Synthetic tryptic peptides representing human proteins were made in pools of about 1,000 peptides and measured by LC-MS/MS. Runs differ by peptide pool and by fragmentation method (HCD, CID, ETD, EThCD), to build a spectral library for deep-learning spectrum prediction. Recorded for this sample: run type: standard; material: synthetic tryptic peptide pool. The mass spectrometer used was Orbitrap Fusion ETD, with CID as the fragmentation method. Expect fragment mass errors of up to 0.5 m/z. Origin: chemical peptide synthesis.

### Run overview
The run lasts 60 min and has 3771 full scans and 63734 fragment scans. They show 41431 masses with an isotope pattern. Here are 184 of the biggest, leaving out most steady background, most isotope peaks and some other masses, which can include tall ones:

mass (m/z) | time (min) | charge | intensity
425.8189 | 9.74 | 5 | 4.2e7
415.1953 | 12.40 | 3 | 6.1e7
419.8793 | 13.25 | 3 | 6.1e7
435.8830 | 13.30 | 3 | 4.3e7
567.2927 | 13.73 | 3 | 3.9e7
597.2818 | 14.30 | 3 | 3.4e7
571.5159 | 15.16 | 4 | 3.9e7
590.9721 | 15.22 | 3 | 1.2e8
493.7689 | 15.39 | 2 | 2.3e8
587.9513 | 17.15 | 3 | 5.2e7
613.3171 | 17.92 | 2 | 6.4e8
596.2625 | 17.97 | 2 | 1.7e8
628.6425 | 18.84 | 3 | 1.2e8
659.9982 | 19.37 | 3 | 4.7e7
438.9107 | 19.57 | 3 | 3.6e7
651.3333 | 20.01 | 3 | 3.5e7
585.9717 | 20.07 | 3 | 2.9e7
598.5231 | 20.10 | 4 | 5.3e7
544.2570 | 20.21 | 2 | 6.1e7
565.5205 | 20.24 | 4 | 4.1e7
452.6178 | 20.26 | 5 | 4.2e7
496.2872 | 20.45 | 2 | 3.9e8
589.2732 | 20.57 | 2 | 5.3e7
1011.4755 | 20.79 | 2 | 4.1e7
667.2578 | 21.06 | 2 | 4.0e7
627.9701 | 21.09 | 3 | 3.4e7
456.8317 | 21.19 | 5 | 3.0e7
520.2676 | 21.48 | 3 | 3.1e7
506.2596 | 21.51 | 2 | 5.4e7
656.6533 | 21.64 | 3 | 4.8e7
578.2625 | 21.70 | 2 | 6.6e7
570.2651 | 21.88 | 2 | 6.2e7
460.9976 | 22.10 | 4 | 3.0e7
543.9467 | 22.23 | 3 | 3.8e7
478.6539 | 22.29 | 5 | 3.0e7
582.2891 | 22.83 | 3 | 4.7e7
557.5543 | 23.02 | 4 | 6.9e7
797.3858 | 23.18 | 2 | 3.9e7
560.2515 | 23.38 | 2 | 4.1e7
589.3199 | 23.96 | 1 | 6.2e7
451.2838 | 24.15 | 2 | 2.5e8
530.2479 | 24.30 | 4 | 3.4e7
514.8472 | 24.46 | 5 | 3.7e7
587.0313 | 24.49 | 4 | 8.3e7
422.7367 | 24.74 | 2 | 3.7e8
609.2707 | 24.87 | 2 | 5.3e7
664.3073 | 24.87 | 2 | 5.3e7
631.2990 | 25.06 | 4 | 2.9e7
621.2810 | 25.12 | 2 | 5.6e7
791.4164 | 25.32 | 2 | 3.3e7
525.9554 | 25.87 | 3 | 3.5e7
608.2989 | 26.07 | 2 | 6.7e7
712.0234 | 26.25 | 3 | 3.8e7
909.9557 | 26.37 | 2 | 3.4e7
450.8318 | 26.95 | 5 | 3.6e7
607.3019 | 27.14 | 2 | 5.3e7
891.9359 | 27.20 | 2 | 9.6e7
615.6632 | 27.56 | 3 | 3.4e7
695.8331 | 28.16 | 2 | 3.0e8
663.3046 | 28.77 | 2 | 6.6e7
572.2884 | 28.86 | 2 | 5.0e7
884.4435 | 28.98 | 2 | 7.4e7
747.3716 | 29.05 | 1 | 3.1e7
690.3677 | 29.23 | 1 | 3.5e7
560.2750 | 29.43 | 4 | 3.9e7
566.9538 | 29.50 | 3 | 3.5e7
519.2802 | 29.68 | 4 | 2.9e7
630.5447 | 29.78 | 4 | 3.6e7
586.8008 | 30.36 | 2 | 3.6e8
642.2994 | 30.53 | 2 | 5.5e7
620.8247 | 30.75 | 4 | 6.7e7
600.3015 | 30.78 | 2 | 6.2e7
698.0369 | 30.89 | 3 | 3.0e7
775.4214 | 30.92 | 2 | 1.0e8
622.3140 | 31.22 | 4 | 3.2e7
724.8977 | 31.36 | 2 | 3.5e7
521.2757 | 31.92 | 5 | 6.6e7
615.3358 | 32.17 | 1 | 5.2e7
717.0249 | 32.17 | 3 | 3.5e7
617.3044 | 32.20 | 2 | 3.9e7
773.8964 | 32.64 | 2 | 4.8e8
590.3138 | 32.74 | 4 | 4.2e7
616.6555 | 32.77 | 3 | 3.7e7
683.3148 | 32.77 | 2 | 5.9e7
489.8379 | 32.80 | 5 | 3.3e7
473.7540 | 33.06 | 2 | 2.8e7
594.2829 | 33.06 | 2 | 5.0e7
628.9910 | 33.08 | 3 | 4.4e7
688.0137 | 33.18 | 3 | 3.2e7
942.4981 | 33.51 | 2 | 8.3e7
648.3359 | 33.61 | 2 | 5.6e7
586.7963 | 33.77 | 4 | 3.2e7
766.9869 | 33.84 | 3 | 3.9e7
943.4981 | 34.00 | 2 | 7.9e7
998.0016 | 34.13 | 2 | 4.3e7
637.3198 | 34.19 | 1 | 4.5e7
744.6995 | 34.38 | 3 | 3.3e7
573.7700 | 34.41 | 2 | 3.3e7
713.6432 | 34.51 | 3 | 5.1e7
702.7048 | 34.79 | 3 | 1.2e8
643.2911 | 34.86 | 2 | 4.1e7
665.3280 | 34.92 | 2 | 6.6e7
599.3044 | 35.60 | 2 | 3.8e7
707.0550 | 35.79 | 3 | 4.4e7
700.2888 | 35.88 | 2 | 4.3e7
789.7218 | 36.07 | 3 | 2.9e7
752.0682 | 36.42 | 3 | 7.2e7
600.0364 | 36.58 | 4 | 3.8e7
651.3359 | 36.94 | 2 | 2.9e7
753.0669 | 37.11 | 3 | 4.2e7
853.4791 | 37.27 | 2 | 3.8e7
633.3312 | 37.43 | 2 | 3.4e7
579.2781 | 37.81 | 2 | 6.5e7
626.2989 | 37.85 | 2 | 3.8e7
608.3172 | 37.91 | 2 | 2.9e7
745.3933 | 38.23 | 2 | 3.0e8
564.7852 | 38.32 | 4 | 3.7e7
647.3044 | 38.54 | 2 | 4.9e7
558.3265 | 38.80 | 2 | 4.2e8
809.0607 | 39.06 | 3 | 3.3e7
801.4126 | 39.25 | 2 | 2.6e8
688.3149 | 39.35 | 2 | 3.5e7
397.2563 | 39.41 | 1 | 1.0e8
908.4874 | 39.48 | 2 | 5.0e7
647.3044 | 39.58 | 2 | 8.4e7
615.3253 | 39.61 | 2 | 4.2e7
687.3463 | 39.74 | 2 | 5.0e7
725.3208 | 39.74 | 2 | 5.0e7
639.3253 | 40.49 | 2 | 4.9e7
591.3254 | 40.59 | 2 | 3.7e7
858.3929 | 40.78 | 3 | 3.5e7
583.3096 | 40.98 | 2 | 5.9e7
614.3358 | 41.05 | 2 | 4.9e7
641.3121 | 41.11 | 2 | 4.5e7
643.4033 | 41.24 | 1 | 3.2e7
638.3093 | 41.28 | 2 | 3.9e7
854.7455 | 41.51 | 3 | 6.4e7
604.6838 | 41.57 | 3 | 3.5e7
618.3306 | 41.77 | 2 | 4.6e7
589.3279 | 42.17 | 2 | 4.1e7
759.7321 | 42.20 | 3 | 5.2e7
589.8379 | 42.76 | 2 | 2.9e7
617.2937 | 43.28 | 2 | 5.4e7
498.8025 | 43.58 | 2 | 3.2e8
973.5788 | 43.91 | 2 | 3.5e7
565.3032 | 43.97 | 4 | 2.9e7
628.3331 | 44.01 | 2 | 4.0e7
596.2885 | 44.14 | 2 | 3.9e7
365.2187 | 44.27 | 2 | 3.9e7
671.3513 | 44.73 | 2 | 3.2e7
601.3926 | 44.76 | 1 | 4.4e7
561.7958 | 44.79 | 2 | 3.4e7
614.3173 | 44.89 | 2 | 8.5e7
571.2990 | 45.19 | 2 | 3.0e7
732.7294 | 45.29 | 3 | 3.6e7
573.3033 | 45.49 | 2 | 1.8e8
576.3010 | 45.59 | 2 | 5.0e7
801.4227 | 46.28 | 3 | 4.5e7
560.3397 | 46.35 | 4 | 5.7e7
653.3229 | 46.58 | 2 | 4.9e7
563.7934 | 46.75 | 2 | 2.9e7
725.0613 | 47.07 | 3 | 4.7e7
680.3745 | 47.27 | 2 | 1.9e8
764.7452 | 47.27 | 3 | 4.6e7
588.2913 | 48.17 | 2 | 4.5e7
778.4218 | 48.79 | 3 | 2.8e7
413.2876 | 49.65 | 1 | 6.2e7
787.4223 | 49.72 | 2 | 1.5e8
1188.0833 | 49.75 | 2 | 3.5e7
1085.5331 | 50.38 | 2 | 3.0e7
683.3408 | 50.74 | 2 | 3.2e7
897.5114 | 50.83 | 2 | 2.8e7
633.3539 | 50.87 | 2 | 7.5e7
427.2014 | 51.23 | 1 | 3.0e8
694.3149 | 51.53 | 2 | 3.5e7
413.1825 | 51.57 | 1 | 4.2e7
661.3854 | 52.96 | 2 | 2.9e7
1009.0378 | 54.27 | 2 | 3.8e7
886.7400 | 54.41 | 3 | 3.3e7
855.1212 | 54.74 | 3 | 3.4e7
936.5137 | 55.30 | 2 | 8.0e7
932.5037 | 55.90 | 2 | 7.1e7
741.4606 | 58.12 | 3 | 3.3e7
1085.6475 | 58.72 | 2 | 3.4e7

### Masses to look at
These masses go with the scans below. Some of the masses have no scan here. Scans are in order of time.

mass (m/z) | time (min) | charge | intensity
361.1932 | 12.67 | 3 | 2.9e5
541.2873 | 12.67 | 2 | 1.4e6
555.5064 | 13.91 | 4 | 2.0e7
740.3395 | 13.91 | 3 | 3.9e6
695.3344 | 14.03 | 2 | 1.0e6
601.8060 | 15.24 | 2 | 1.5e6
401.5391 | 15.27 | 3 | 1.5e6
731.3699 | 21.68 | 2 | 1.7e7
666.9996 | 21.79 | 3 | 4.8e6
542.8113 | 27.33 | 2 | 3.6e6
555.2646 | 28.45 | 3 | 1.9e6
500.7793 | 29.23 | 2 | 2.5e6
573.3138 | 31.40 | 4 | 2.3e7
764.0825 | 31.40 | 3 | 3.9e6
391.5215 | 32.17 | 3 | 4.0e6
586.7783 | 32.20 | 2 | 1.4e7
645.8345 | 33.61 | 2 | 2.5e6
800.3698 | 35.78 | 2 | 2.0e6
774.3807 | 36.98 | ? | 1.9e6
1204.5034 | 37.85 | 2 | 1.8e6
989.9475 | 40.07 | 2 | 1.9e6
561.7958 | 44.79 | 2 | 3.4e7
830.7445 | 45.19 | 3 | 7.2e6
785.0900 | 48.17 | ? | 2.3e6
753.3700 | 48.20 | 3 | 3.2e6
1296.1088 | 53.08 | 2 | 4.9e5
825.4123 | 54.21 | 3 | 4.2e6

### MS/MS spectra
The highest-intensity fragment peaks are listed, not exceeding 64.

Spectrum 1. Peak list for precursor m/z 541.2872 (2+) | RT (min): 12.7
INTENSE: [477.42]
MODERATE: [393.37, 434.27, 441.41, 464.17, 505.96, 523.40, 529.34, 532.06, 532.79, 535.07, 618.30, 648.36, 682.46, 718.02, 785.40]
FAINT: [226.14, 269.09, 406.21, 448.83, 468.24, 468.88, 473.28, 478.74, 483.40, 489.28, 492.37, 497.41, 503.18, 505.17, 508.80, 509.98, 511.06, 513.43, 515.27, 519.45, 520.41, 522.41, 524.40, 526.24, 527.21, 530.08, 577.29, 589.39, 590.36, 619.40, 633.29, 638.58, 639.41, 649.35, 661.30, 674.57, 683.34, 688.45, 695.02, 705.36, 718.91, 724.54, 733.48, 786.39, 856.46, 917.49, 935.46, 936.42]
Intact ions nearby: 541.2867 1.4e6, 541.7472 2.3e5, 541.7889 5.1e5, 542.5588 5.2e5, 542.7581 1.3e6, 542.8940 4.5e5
Possible sequences:
#1 PAQHAISTEK 99%
Peak labels: 269.09: a3, 393.37: y7^2+, 406.21: a4, 434.27: b4, 464.17: y4, 468.24: b9^2+, 505.17: b5, 532.06: parent-H2O^2+, 577.29: y5, 618.30: b6, 619.40: b6 13C, 648.36: y6, 649.35: y6 13C, 705.36: b7, 785.40: y7, 786.39: y7 13C, 917.49: b9-H2O, 935.46: b9, 936.42: b9 13C

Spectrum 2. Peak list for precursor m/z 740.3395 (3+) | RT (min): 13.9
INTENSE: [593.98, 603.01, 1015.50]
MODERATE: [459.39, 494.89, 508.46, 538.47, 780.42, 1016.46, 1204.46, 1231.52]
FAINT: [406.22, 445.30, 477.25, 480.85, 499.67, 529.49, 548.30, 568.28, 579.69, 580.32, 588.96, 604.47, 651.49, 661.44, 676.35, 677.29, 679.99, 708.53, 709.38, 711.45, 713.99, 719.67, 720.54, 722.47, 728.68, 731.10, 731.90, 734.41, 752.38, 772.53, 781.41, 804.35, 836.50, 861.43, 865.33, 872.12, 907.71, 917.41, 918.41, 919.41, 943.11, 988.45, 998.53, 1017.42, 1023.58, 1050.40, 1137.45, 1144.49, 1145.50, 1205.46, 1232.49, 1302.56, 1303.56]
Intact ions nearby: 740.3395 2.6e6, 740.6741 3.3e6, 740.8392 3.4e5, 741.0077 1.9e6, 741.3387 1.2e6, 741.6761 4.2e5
Possible sequences:
#1 RGSYGSTAHASEPGGQQAAAC[Carbamidomethyl]R 99%
Peak labels: 406.22: y3, 459.39: b9^2+, 477.25: y4, 494.89: b10^2+, 508.46: y10^2+, 529.49: b11-H2O^2+, 538.47: b11^2+, 548.30: y5, 593.98: b12-H2O^2+, 603.01: b12^2+, 676.35: y6, 677.29: y6 13C, 679.99: b14^2+, 708.53: b15^2+, 720.54: y14^2+, 752.38: a8, 772.53: b16^2+, 780.42: b8, 781.41: b8 13C, 804.35: y7, 836.50: b17^2+, 861.43: y8, 872.12: b18^2+, 907.71: b19^2+, 917.41: b9, 918.41: y9, 919.41: y9 13C, 943.11: b20^2+, 988.45: b10, 1015.50: y10, 1016.46: y10 13C, 1144.49: y11, 1145.50: y11 13C, 1204.46: b12, 1205.46: b12 13C, 1231.52: y12, 1232.49: y12 13C, 1302.56: y13, 1303.56: y13 13C

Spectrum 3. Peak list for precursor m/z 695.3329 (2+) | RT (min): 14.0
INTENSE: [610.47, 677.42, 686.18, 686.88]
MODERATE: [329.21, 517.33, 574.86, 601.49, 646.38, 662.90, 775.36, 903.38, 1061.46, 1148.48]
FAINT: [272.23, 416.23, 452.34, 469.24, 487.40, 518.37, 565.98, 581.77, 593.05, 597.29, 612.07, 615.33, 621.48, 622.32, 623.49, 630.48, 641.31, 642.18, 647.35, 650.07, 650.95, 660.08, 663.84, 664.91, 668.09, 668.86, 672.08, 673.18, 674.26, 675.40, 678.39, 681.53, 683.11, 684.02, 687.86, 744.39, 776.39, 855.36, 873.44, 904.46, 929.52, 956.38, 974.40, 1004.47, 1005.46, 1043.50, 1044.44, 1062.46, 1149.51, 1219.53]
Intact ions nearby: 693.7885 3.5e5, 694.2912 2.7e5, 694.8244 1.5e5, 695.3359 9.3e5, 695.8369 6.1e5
Possible sequences:
#1 AVASGTQEETSGPR 99%
Peak labels: 272.23: y2, 329.21: y3 or b4, 416.23: y4, 452.34: y8^2+, 469.24: b6-H2O, 487.40: b6, 517.33: y5, 518.37: y5 13C, 565.98: y11-H2O^2+, 574.86: y11^2+, 597.29: b7-H2O, 601.49: y12-H2O^2+, 610.47: y12^2+, 615.33: b7, 646.38: y6, 647.35: y6 13C, 686.18: parent-H2O^2+, 744.39: b8, 775.36: y7, 776.39: y7 13C, 855.36: b9-H2O, 873.44: b9, 903.38: y8, 904.46: y8 13C, 956.38: b10-H2O, 974.40: b10, 1004.47: y9, 1005.46: y9 13C, 1061.46: y10, 1062.46: y10 13C, 1148.48: y11, 1149.51: y11 13C, 1219.53: y12

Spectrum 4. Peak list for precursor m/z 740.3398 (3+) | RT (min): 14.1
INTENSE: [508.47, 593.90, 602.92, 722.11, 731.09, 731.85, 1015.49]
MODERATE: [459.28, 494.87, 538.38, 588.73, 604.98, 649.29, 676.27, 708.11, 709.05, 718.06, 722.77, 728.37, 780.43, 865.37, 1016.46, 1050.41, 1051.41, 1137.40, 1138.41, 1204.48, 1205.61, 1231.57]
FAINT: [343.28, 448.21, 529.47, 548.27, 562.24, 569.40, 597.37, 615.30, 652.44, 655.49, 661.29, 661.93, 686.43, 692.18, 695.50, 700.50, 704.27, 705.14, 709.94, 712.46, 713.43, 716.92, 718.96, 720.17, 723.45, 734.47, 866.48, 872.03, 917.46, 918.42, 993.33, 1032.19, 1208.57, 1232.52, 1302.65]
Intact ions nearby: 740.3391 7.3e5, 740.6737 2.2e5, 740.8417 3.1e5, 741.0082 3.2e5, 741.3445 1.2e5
The same precursor as scan 2 and at about the same time. The peaks in common include that scan's b18^2+, y5, y6, y9, y10, y10^2+, y12 and y13.
Possible sequences:
#1 RGSYGSTAHASEPGGQQAAAC[Carbamidomethyl]R 99%
Peak labels: 459.28: b9^2+ or y4-H2O, 494.87: b10^2+, 508.47: y10^2+, 529.47: b11-H2O^2+, 538.38: b11^2+, 548.27: y5, 593.90: b12-H2O^2+, 602.92: b12^2+, 676.27: y6, 734.47: parent-H2O^3+, 780.43: b8, 872.03: b18^2+, 917.46: b9, 918.42: y9, 1015.49: y10, 1016.46: y10 13C, 1032.19: y21^2+, 1204.48: b12, 1205.61: b12 13C, 1231.57: y12, 1232.52: y12 13C, 1302.65: y13

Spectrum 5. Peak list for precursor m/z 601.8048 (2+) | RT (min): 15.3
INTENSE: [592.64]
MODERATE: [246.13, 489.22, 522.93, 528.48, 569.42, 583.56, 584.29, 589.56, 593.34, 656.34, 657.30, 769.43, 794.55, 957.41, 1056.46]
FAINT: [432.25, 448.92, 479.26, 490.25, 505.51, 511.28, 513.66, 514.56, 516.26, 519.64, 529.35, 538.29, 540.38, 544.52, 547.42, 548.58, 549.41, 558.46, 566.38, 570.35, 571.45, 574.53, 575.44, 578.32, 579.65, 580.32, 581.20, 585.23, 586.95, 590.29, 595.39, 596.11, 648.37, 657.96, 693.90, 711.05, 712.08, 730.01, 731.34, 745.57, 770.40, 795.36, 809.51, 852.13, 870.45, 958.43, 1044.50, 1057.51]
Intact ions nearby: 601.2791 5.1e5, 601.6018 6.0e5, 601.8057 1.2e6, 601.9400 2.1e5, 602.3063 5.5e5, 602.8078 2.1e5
Possible sequences:
#1 SASSTLSHGEVK 99%
Peak labels: 246.13: b3 or y2, 432.25: y4, 479.26: y9^2+ or b10^2+, 522.93: y10^2+, 558.46: y11^2+, 569.42: y5, 570.35: y5 13C, 592.64: parent-H2O^2+, 656.34: y6, 769.43: y7, 770.40: y7 13C, 870.45: y8, 957.41: y9 or b10, 1044.50: y10, 1056.46: b11, 1057.51: b11 13C

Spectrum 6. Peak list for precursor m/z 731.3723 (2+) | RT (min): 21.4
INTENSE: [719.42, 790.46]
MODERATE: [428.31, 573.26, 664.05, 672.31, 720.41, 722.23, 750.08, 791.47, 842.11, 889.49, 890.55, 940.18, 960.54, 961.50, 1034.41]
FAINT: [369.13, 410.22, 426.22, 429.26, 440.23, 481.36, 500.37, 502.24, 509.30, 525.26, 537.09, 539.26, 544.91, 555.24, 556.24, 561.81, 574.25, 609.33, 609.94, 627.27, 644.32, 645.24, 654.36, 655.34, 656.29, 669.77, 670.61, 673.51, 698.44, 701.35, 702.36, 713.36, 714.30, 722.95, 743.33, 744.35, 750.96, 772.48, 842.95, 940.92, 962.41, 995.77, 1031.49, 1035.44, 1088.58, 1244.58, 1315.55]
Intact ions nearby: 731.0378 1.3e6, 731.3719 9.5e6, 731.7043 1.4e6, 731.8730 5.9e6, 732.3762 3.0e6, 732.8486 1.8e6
Possible sequences:
#1 DEEGAAVAPGHPLAK 99%
Peak labels: 410.22: y4-H2O, 428.31: y4, 429.26: y4 13C, 502.24: b5, 544.91: y12^2+, 555.24: b6-H2O, 556.24: b6-H2O 13C, 573.26: b6, 574.25: b6 13C, 609.33: y13^2+, 644.32: a7, 654.36: b7-H2O, 655.34: b7-H2O 13C, 672.31: b7, 673.51: b7 13C, 719.42: y7, 720.41: y7 13C, 722.23: parent-H2O^2+, 743.33: b8, 744.35: b8 13C, 772.48: y8-H2O, 790.46: y8, 791.47: y8 13C, 889.49: y9, 890.55: y9 13C, 960.54: y10, 961.50: y10 13C, 1034.41: b11, 1035.44: b11 13C, 1088.58: y12, 1244.58: b13, 1315.55: b14

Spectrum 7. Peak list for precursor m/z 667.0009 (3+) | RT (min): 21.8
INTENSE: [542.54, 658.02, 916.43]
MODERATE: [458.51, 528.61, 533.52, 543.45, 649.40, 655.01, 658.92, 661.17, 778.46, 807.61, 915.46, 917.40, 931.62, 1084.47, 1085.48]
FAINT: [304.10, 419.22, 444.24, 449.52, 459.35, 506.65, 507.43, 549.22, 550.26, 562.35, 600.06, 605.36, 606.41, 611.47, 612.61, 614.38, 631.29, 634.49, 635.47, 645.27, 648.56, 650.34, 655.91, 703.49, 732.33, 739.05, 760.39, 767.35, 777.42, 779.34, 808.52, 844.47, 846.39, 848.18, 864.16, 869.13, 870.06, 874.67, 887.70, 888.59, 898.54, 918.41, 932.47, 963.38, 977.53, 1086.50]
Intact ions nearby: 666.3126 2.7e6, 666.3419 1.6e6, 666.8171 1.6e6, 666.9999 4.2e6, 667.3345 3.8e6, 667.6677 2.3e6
Possible sequences:
#1 ASNLHALAHPAPSPGSC[Carbamidomethyl]SPK 99%
Peak labels: 458.51: b9^2+, 506.65: b10^2+, 542.54: b11^2+ or y11^2+, 611.47: y12^2+, 614.38: y18^3+, 634.49: b13^2+, 661.17: parent-H2O^3+, 703.49: y14^2+, 732.33: y7, 739.05: y15^2+, 760.39: b8-H2O, 778.46: b8, 779.34: b8 13C, 807.61: y16^2+, 864.16: y17^2+, 898.54: b9-NH3 or y9-H2O, 915.46: b9, 916.43: y9, 917.40: y9 13C, 1084.47: y11, 1085.48: y11 13C

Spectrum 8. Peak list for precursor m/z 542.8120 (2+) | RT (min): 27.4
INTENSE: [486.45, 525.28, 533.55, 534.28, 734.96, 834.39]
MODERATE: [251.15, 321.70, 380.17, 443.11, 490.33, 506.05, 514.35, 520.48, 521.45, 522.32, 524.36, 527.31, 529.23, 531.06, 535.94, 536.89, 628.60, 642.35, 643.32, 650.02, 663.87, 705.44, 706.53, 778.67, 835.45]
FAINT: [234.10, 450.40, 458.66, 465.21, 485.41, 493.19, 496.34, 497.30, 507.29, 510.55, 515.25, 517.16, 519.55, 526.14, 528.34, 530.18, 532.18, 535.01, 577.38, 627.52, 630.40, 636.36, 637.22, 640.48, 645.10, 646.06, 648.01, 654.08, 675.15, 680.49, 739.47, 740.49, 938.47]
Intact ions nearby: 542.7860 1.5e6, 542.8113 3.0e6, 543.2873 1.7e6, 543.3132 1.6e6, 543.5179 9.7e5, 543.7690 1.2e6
Possible sequences:
#1 IHEFLVAQK 99%
Peak labels: 251.15: b2, 380.17: b3, 486.45: y8^2+, 527.31: b4, 528.34: b4 13C, 533.55: parent-H2O^2+, 640.48: b5, 705.44: y6, 706.53: y6 13C, 739.47: b6, 834.39: y7, 835.45: y7 13C, 938.47: b8

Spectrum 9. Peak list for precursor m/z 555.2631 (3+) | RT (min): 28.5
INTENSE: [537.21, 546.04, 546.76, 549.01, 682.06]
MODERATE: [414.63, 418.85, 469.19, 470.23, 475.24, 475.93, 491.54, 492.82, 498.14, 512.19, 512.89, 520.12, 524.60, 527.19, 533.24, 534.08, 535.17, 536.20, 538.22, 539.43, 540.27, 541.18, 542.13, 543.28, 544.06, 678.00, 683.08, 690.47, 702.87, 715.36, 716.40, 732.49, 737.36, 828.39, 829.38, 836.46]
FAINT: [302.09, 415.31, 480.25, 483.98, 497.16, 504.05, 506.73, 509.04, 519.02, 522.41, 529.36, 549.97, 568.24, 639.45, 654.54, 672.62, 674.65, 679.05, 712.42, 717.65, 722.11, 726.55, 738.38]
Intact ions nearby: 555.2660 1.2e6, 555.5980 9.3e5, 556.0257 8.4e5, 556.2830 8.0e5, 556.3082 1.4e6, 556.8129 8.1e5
Possible sequences:
#1 HILDGGSGVIM[Oxidation]EHPGE 90%
Peak labels: 302.09: y3, 418.85: b9^2+, 475.24: b10^2+, 492.82: y9^2+, 536.20: y10^2+ or b5, 549.01: b11^2+, 568.24: y5, 682.06: b13^2+, 715.36: y6, 716.40: y6 13C, 737.36: b8, 738.38: b8 13C, 828.39: y7, 829.38: y7 13C, 836.46: b9

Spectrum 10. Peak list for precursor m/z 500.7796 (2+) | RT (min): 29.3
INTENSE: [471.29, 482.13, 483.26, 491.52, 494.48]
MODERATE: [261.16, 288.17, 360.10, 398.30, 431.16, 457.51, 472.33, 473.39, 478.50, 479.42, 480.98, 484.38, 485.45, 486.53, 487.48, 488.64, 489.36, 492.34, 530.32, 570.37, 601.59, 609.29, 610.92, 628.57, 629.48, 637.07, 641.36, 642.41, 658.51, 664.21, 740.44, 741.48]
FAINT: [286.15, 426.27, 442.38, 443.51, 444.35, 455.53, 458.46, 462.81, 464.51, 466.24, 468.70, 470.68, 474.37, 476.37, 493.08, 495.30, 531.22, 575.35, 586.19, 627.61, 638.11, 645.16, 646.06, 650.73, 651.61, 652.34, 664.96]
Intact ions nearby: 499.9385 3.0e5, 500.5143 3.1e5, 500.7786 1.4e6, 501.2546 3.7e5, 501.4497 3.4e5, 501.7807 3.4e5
Possible sequences:
#1 MEVAVPVKQ 99%
Peak labels: 261.16: b2, 360.10: b3, 431.16: b4, 471.29: y4, 491.52: parent-H2O^2+, 530.32: b5, 531.22: b5 13C, 570.37: y5, 609.29: b6-H2O, 641.36: y6, 642.41: y6 13C, 740.44: y7, 741.48: y7 13C

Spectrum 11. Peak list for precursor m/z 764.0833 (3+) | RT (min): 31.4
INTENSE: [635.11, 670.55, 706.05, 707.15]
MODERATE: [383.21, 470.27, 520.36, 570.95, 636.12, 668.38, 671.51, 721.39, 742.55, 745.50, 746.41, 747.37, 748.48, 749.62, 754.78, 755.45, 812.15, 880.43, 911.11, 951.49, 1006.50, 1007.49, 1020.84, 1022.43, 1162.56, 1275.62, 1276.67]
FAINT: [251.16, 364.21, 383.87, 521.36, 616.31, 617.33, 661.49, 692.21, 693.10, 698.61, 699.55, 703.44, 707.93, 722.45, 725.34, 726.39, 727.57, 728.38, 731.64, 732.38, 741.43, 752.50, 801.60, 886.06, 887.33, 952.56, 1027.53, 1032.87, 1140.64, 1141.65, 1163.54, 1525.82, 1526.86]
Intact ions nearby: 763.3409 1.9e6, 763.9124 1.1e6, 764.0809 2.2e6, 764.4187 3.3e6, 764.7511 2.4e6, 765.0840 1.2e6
Possible sequences:
#1 IHLRPPSPEIQAADPPTPRPT 99%
Peak labels: 251.16: b2, 364.21: b3, 383.21: y7^2+, 470.27: y4, 520.36: b4, 521.36: b4 13C, 570.95: b10^2+, 635.11: b11^2+, 661.49: b12-H2O^2+, 668.38: y6, 670.55: b12^2+, 692.21: b19^3+, 706.05: b13^2+, 726.39: y20^3+, 745.50: y14^2+, 801.60: b7, 812.15: b15^2+, 880.43: y8, 886.06: y17^2+, 911.11: b17^2+, 951.49: y9, 952.56: y9 13C, 1020.84: y19^2+, 1022.43: y10, 1027.53: b9, 1140.64: b10, 1141.65: b10 13C, 1525.82: b14, 1526.86: b14 13C

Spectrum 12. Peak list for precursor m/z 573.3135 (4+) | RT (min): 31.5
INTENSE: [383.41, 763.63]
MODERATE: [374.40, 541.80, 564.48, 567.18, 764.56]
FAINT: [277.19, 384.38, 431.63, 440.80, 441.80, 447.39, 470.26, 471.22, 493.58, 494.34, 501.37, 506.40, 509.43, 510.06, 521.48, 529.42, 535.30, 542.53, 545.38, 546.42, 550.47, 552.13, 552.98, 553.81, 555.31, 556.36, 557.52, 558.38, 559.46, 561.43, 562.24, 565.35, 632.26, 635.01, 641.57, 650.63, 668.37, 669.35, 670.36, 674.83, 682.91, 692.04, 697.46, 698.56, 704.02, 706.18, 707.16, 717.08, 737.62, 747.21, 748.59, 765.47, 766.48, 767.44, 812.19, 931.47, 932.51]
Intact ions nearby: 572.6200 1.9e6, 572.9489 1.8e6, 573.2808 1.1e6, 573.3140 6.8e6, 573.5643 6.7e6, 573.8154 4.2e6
Same neutral mass as scan 11, at another charge and at about the same time. The peaks in common include that scan's b13^2+, y4, y6 and y7^2+.
Possible sequences:
#1 IHLRPPSPEIQAADPPTPRPT 90%
Peak labels: 383.41: y7^2+, 470.26: y4, 471.22: b13^3+, 541.80: b15^3+, 567.18: y11-H2O^2+ or y11-NH3^2+, 668.37: y6, 669.35: y6 13C, 706.18: b13^2+, 763.63: b14^2+

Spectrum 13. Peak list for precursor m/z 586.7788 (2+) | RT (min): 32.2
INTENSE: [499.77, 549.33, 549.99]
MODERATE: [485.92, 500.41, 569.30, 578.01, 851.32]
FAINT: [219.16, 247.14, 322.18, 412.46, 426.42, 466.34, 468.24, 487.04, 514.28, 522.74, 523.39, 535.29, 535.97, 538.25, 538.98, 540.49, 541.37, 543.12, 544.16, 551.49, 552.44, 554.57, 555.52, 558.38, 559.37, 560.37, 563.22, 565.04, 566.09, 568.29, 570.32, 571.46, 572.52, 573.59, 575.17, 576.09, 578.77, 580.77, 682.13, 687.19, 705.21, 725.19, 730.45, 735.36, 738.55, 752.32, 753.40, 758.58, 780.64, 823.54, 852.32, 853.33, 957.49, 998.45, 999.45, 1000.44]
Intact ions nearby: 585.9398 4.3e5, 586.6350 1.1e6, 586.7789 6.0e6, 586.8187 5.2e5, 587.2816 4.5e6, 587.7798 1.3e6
Possible sequences:
#1 SQDHFHVFVG 99%
Peak labels: 322.18: y3, 426.42: b7^2+, 468.24: b4, 499.77: b8^2+, 549.33: b9^2+, 558.38: y5, 578.01: parent-H2O^2+, 735.36: b6-NH3, 752.32: b6, 753.40: b6 13C, 851.32: b7, 852.32: b7 13C, 957.49: y8, 998.45: b8, 999.45: b8 13C

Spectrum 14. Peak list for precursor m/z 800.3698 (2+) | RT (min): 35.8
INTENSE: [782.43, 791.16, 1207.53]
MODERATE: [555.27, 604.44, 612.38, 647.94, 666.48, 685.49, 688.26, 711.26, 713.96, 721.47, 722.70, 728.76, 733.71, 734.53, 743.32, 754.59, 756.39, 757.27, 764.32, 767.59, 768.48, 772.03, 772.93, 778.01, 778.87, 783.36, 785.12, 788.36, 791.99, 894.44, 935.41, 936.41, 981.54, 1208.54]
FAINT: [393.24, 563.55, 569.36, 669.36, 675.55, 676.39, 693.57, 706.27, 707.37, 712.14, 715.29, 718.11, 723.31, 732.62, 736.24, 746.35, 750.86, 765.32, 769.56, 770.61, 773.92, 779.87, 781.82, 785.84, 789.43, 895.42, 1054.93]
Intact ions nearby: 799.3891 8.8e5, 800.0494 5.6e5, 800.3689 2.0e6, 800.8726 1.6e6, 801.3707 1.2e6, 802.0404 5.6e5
Possible sequences:
#1 SAFSPESPDLDLHQG 99%
Peak labels: 393.24: b4, 569.36: y5, 604.44: y11^2+, 647.94: y12^2+, 688.26: b7-H2O, 706.27: b7, 721.47: y13^2+, 791.16: parent-H2O^2+, 894.44: y8, 895.42: y8 13C, 981.54: y9, 1207.53: y11, 1208.54: y11 13C

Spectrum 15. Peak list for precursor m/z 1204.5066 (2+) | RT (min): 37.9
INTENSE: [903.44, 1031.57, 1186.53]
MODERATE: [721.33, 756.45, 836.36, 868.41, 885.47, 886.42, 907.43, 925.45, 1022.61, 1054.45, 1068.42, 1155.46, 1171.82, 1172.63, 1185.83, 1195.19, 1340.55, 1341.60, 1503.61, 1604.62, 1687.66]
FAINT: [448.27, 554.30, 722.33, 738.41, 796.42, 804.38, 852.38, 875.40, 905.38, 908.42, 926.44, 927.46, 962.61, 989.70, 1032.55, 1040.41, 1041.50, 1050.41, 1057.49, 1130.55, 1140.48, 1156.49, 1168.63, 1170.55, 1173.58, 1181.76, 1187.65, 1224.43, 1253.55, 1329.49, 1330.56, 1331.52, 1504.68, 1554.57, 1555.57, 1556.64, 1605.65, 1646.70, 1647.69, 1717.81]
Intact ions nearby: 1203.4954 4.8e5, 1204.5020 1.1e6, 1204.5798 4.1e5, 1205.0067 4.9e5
Possible sequences:
#1 GC[Carbamidomethyl]EPSC[Carbamidomethyl]LTYGQTFADGTDLC[Carbamidomethyl]R 99%
Peak labels: 448.27: y3, 721.33: y6, 722.33: y6 13C, 804.38: b7, 836.36: y7, 905.38: b8, 907.43: y8, 908.42: y8 13C, 1022.61: y18-H2O^2+, 1031.57: y18^2+, 1040.41: a9, 1050.41: b9-H2O, 1054.45: y9, 1068.42: b9, 1155.46: y10, 1156.49: y10 13C, 1253.55: b11, 1340.55: y12, 1341.60: y12 13C, 1503.61: y13, 1504.68: y13 13C, 1554.57: b14-H2O, 1555.57: b14-NH3, 1556.64: b14-NH3 13C, 1604.62: y14, 1605.65: y14 13C, 1687.66: b15, 1717.81: y15

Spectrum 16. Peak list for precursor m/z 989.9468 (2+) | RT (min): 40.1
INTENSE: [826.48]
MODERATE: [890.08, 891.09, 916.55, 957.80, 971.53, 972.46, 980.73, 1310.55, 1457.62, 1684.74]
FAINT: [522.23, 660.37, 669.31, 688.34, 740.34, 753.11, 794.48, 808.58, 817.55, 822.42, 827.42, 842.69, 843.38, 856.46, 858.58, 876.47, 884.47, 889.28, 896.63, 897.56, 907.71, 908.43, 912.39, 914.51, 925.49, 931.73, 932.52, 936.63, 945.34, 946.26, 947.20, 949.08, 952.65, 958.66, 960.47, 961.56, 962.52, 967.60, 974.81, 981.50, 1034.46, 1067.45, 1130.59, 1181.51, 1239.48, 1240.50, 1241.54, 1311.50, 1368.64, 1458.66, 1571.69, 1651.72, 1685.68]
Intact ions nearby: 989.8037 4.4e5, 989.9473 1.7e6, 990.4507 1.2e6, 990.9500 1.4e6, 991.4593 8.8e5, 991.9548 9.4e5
Possible sequences:
#1 VVEPGEQEHSFAFNIM[Oxidation]E 99%
Peak labels: 522.23: y4, 669.31: y5, 740.34: y6, 817.55: y14-H2O^2+, 826.48: y14^2+, 916.55: b16^2+, 980.73: parent-H2O^2+, 1239.48: b11, 1310.55: b12, 1311.50: b12 13C, 1368.64: y11, 1457.62: b13, 1458.66: b13 13C, 1571.69: b14, 1651.72: y14, 1684.74: b15, 1685.68: b15 13C

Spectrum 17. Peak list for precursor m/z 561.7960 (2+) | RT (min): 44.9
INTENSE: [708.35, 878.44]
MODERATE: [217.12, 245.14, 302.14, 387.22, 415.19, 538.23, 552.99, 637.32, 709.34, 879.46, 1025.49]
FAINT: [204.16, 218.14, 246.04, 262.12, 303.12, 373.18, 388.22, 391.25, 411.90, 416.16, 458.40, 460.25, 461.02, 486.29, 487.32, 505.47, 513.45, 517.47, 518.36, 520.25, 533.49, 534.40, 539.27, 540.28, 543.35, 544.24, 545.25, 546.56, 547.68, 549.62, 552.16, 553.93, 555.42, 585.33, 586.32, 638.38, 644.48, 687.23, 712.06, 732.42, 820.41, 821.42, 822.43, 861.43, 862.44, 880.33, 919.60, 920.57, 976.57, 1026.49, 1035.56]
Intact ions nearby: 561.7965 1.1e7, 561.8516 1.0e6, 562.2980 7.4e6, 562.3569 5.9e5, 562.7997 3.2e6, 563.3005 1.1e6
Possible sequences:
#1 PFGIAVFEDK 99%
Peak labels: 217.12: a2, 245.14: b2, 262.12: y2, 302.14: b3, 373.18: y3-H2O, 387.22: a4, 391.25: y3, 415.19: b4, 416.16: b4 13C, 486.29: b5, 487.32: b5 13C, 520.25: y4-H2O, 538.23: y4, 539.27: y4 13C, 552.99: parent-H2O^2+, 585.33: b6, 586.32: b6 13C, 637.32: y5, 638.38: y5 13C, 708.35: y6, 709.34: y6 13C, 732.42: b7, 821.42: y7, 822.43: y7 13C, 861.43: b8, 862.44: b8 13C, 878.44: y8, 879.46: y8 13C, 976.57: b9, 1025.49: y9, 1026.49: y9 13C

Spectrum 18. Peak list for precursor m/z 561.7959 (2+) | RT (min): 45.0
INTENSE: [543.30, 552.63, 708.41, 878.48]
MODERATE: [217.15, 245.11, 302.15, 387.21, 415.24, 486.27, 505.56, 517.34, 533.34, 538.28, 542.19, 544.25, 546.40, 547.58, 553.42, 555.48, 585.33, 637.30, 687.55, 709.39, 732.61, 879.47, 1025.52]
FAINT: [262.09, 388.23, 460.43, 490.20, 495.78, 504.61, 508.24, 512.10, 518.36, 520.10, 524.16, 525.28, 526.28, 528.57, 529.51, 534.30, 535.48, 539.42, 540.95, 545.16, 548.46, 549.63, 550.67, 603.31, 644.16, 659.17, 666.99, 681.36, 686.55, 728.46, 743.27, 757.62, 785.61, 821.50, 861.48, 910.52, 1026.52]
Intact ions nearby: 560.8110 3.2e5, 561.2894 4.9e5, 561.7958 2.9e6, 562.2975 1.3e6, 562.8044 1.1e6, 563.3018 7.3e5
Same precursor as scan 17 and at about the same time. Recurring here: scan 17's b8, y2, y4, y5, y6, y7, y8 and y9.
Possible sequences:
#1 PFGIAVFEDK 99%
Peak labels: 217.15: a2, 245.11: b2, 262.09: y2, 302.15: b3, 387.21: a4, 415.24: b4, 486.27: b5, 538.28: y4, 552.63: parent-H2O^2+, 585.33: b6, 637.30: y5, 708.41: y6, 709.39: y6 13C, 821.50: y7, 861.48: b8, 878.48: y8, 879.47: y8 13C, 1025.52: y9, 1026.52: y9 13C

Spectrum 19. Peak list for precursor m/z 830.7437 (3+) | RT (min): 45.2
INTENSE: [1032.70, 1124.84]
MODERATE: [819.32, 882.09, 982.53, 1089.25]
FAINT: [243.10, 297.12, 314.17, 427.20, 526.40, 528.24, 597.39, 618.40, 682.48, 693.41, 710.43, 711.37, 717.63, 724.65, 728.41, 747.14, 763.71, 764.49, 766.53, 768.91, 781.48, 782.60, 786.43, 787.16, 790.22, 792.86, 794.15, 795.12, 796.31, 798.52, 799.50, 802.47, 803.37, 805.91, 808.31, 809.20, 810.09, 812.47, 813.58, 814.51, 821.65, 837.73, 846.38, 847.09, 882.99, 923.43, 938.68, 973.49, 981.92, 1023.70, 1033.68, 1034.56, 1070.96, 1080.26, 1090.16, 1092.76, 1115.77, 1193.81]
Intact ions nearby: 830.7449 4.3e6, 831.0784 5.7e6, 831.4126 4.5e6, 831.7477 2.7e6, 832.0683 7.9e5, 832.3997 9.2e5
Possible sequences:
#1 NQALTSLAQEAQALKDEM[Oxidation]DELR 99%
Peak labels: 243.10: b2, 314.17: b3, 427.20: b4, 526.40: y8^2+, 618.40: y10^2+, 682.48: y11^2+, 710.43: b7-H2O, 711.37: b7-H2O 13C, 781.48: b8-H2O, 808.31: y6, 846.38: y14^2+, 882.09: y15^2+, 938.68: y16^2+, 981.92: y17^2+, 1032.70: y18^2+, 1089.25: y19^2+, 1124.84: y20^2+

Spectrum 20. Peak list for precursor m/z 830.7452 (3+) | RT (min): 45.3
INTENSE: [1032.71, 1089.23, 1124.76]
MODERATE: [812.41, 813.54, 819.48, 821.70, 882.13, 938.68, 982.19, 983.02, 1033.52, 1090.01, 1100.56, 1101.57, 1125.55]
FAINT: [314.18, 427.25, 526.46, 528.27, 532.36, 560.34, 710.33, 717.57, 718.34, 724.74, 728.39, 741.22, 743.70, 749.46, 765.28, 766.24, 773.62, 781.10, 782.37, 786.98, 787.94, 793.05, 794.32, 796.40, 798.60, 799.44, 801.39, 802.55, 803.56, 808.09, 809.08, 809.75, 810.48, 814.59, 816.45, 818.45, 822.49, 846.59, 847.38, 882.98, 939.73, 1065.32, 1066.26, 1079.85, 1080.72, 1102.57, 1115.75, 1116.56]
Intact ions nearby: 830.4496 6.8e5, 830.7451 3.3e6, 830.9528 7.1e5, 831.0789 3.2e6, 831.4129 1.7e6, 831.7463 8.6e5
Same precursor as scan 19 and at about the same time. Shared peaks include scan 19's y8^2+, y14^2+, y15^2+, y16^2+, y17^2+, y18^2+, y19^2+ and y20^2+.
Possible sequences:
#1 NQALTSLAQEAQALKDEM[Oxidation]DELR 99%
Peak labels: 314.18: b3, 427.25: b4, 526.46: y8^2+, 528.27: b5, 532.36: y4, 710.33: b7-H2O, 728.39: b7, 799.44: b8, 846.59: y14^2+, 882.13: y15^2+, 938.68: y16^2+, 982.19: y17^2+, 1032.71: y18^2+, 1089.23: y19^2+, 1115.75: y20-H2O^2+, 1124.76: y20^2+

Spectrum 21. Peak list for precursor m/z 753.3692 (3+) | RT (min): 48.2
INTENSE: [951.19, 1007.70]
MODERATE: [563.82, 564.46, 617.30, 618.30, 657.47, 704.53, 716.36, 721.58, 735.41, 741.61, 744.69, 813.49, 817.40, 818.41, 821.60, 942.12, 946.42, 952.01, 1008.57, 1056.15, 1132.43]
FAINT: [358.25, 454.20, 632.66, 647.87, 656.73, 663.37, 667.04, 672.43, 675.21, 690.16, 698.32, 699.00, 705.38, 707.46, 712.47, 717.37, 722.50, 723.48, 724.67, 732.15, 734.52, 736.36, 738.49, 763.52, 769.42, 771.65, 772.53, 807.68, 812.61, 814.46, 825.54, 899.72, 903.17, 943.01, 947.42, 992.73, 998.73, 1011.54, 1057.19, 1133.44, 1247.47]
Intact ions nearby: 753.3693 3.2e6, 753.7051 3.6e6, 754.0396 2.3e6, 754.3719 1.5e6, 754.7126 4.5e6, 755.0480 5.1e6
Possible sequences:
#1 FPLPRTIWDGEETVYC[Carbamidomethyl]FK 99%
Peak labels: 358.25: b3, 454.20: y3, 563.82: b9^2+, 617.30: y4, 618.30: y4 13C, 647.87: b11-H2O^2+, 698.32: y5-H2O, 712.47: b6, 716.36: y5, 721.58: b12^2+, 812.61: b14-H2O^2+, 817.40: y6, 818.41: y6 13C, 821.60: b14^2+, 825.54: b7, 903.17: b15^2+, 942.12: y15-H2O^2+, 946.42: y7, 947.42: y7 13C, 951.19: y15^2+, 1007.70: y16^2+, 1011.54: b8, 1056.15: y17^2+, 1132.43: y9, 1133.44: y9 13C, 1247.47: y10

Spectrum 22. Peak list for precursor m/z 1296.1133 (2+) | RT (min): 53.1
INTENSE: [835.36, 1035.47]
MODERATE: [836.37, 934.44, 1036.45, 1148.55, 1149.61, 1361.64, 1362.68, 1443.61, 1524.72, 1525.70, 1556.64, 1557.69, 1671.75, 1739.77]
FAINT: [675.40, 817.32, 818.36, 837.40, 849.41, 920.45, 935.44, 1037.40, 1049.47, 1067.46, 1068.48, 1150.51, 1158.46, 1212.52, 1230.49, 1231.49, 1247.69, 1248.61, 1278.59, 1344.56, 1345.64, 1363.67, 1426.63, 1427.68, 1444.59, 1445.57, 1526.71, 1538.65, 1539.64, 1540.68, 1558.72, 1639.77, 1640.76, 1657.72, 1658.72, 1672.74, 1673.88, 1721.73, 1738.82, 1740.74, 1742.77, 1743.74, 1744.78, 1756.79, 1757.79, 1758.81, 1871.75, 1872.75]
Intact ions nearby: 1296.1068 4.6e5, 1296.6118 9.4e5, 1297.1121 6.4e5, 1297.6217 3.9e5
Possible sequences:
#1 FEQSDLEAFYNVITVC[Carbamidomethyl]GTNEVR 99%
Peak labels: 675.40: y6, 817.32: y7-H2O, 818.36: y7-NH3, 835.36: y7, 836.37: y7 13C, 849.41: b7, 920.45: b8, 934.44: y8, 935.44: y8 13C, 1035.47: y9, 1036.45: y9 13C, 1049.47: b9-H2O, 1067.46: b9, 1068.48: b9 13C, 1148.55: y10, 1149.61: y10 13C, 1212.52: b10-H2O, 1230.49: b10, 1231.49: b10 13C, 1247.69: y11, 1248.61: y11 13C, 1344.56: b11, 1345.64: b11 13C, 1361.64: y12, 1362.68: y12 13C, 1426.63: b12-NH3, 1427.68: b12-NH3 13C, 1443.61: b12, 1444.59: b12 13C, 1524.72: y13, 1525.70: y13 13C, 1538.65: b13-H2O, 1539.64: b13-NH3, 1540.68: b13-NH3 13C, 1556.64: b13, 1557.69: b13 13C, 1639.77: b14-H2O, 1657.72: b14, 1658.72: b14 13C, 1671.75: y14, 1672.74: y14 13C, 1738.82: b15-H2O, 1739.77: b15-NH3, 1740.74: b15-NH3 13C, 1742.77: y15, 1743.74: y15 13C, 1756.79: b15, 1757.79: b15 13C, 1871.75: y16, 1872.75: y16 13C

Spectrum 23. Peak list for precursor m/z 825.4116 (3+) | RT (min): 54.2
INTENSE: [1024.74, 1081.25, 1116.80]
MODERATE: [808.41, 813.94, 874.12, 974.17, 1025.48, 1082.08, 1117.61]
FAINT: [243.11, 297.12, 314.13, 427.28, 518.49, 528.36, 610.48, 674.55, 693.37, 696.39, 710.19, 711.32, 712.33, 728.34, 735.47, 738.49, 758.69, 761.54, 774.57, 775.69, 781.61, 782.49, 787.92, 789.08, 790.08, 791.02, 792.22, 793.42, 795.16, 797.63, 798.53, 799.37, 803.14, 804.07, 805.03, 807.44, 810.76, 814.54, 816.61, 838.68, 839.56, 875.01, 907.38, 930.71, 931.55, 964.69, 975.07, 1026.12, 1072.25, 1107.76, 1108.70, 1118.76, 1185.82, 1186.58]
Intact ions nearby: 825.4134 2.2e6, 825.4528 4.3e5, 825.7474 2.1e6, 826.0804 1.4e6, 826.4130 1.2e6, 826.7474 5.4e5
Relative to scan 19, the neutral mass is about 16.00 Da lighter. Shared peaks include scan 19's b2, b3 and b4. Moved by the same mass, divided by the ion's charge: scan 19's y11^2+ to 674.55, y14^2+ to 838.68, y15^2+ to 874.12, y16^2+ to 930.71, y17^2+ to 974.17.
Possible sequences:
#1 NQALTSLAQEAQALKDEMDELR 99%
Peak labels: 243.11: b2, 297.12: b3-NH3, 314.13: b3, 427.28: b4, 528.36: b5, 674.55: y11^2+, 728.34: b7, 799.37: b8, 838.68: y14^2+, 874.12: y15^2+, 907.38: y7, 930.71: y16^2+, 974.17: y17^2+, 1024.74: y18^2+, 1081.25: y19^2+, 1107.76: y20-H2O^2+, 1116.80: y20^2+

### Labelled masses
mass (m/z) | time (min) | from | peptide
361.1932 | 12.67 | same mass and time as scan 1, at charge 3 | PAQHAISTEK
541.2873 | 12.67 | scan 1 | PAQHAISTEK
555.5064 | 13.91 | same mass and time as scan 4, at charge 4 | RGSYGSTAHASEPGGQQAAAC[Carbamidomethyl]R
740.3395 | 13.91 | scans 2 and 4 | RGSYGSTAHASEPGGQQAAAC[Carbamidomethyl]R
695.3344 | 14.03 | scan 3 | AVASGTQEETSGPR
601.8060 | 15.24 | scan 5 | SASSTLSHGEVK
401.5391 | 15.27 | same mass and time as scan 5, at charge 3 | SASSTLSHGEVK
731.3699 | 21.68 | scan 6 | DEEGAAVAPGHPLAK
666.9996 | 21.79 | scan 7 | ASNLHALAHPAPSPGSC[Carbamidomethyl]SPK
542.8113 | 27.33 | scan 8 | IHEFLVAQK
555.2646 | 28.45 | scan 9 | HILDGGSGVIM[Oxidation]EHPGE
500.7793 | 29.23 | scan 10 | MEVAVPVKQ
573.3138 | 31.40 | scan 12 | IHLRPPSPEIQAADPPTPRPT
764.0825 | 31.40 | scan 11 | IHLRPPSPEIQAADPPTPRPT
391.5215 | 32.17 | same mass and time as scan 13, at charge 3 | SQDHFHVFVG
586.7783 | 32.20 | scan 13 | SQDHFHVFVG
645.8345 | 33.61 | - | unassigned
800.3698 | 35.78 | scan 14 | SAFSPESPDLDLHQG
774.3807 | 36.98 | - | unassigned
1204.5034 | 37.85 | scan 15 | GC[Carbamidomethyl]EPSC[Carbamidomethyl]LTYGQTFADGTDLC[Carbamidomethyl]R
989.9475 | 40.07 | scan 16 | VVEPGEQEHSFAFNIM[Oxidation]E
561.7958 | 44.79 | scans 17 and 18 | PFGIAVFEDK
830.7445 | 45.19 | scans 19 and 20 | NQALTSLAQEAQALKDEM[Oxidation]DELR
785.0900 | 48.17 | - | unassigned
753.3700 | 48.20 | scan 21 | FPLPRTIWDGEETVYC[Carbamidomethyl]FK
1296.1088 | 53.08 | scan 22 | FEQSDLEAFYNVITVC[Carbamidomethyl]GTNEVR
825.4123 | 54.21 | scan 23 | NQALTSLAQEAQALKDEMDELR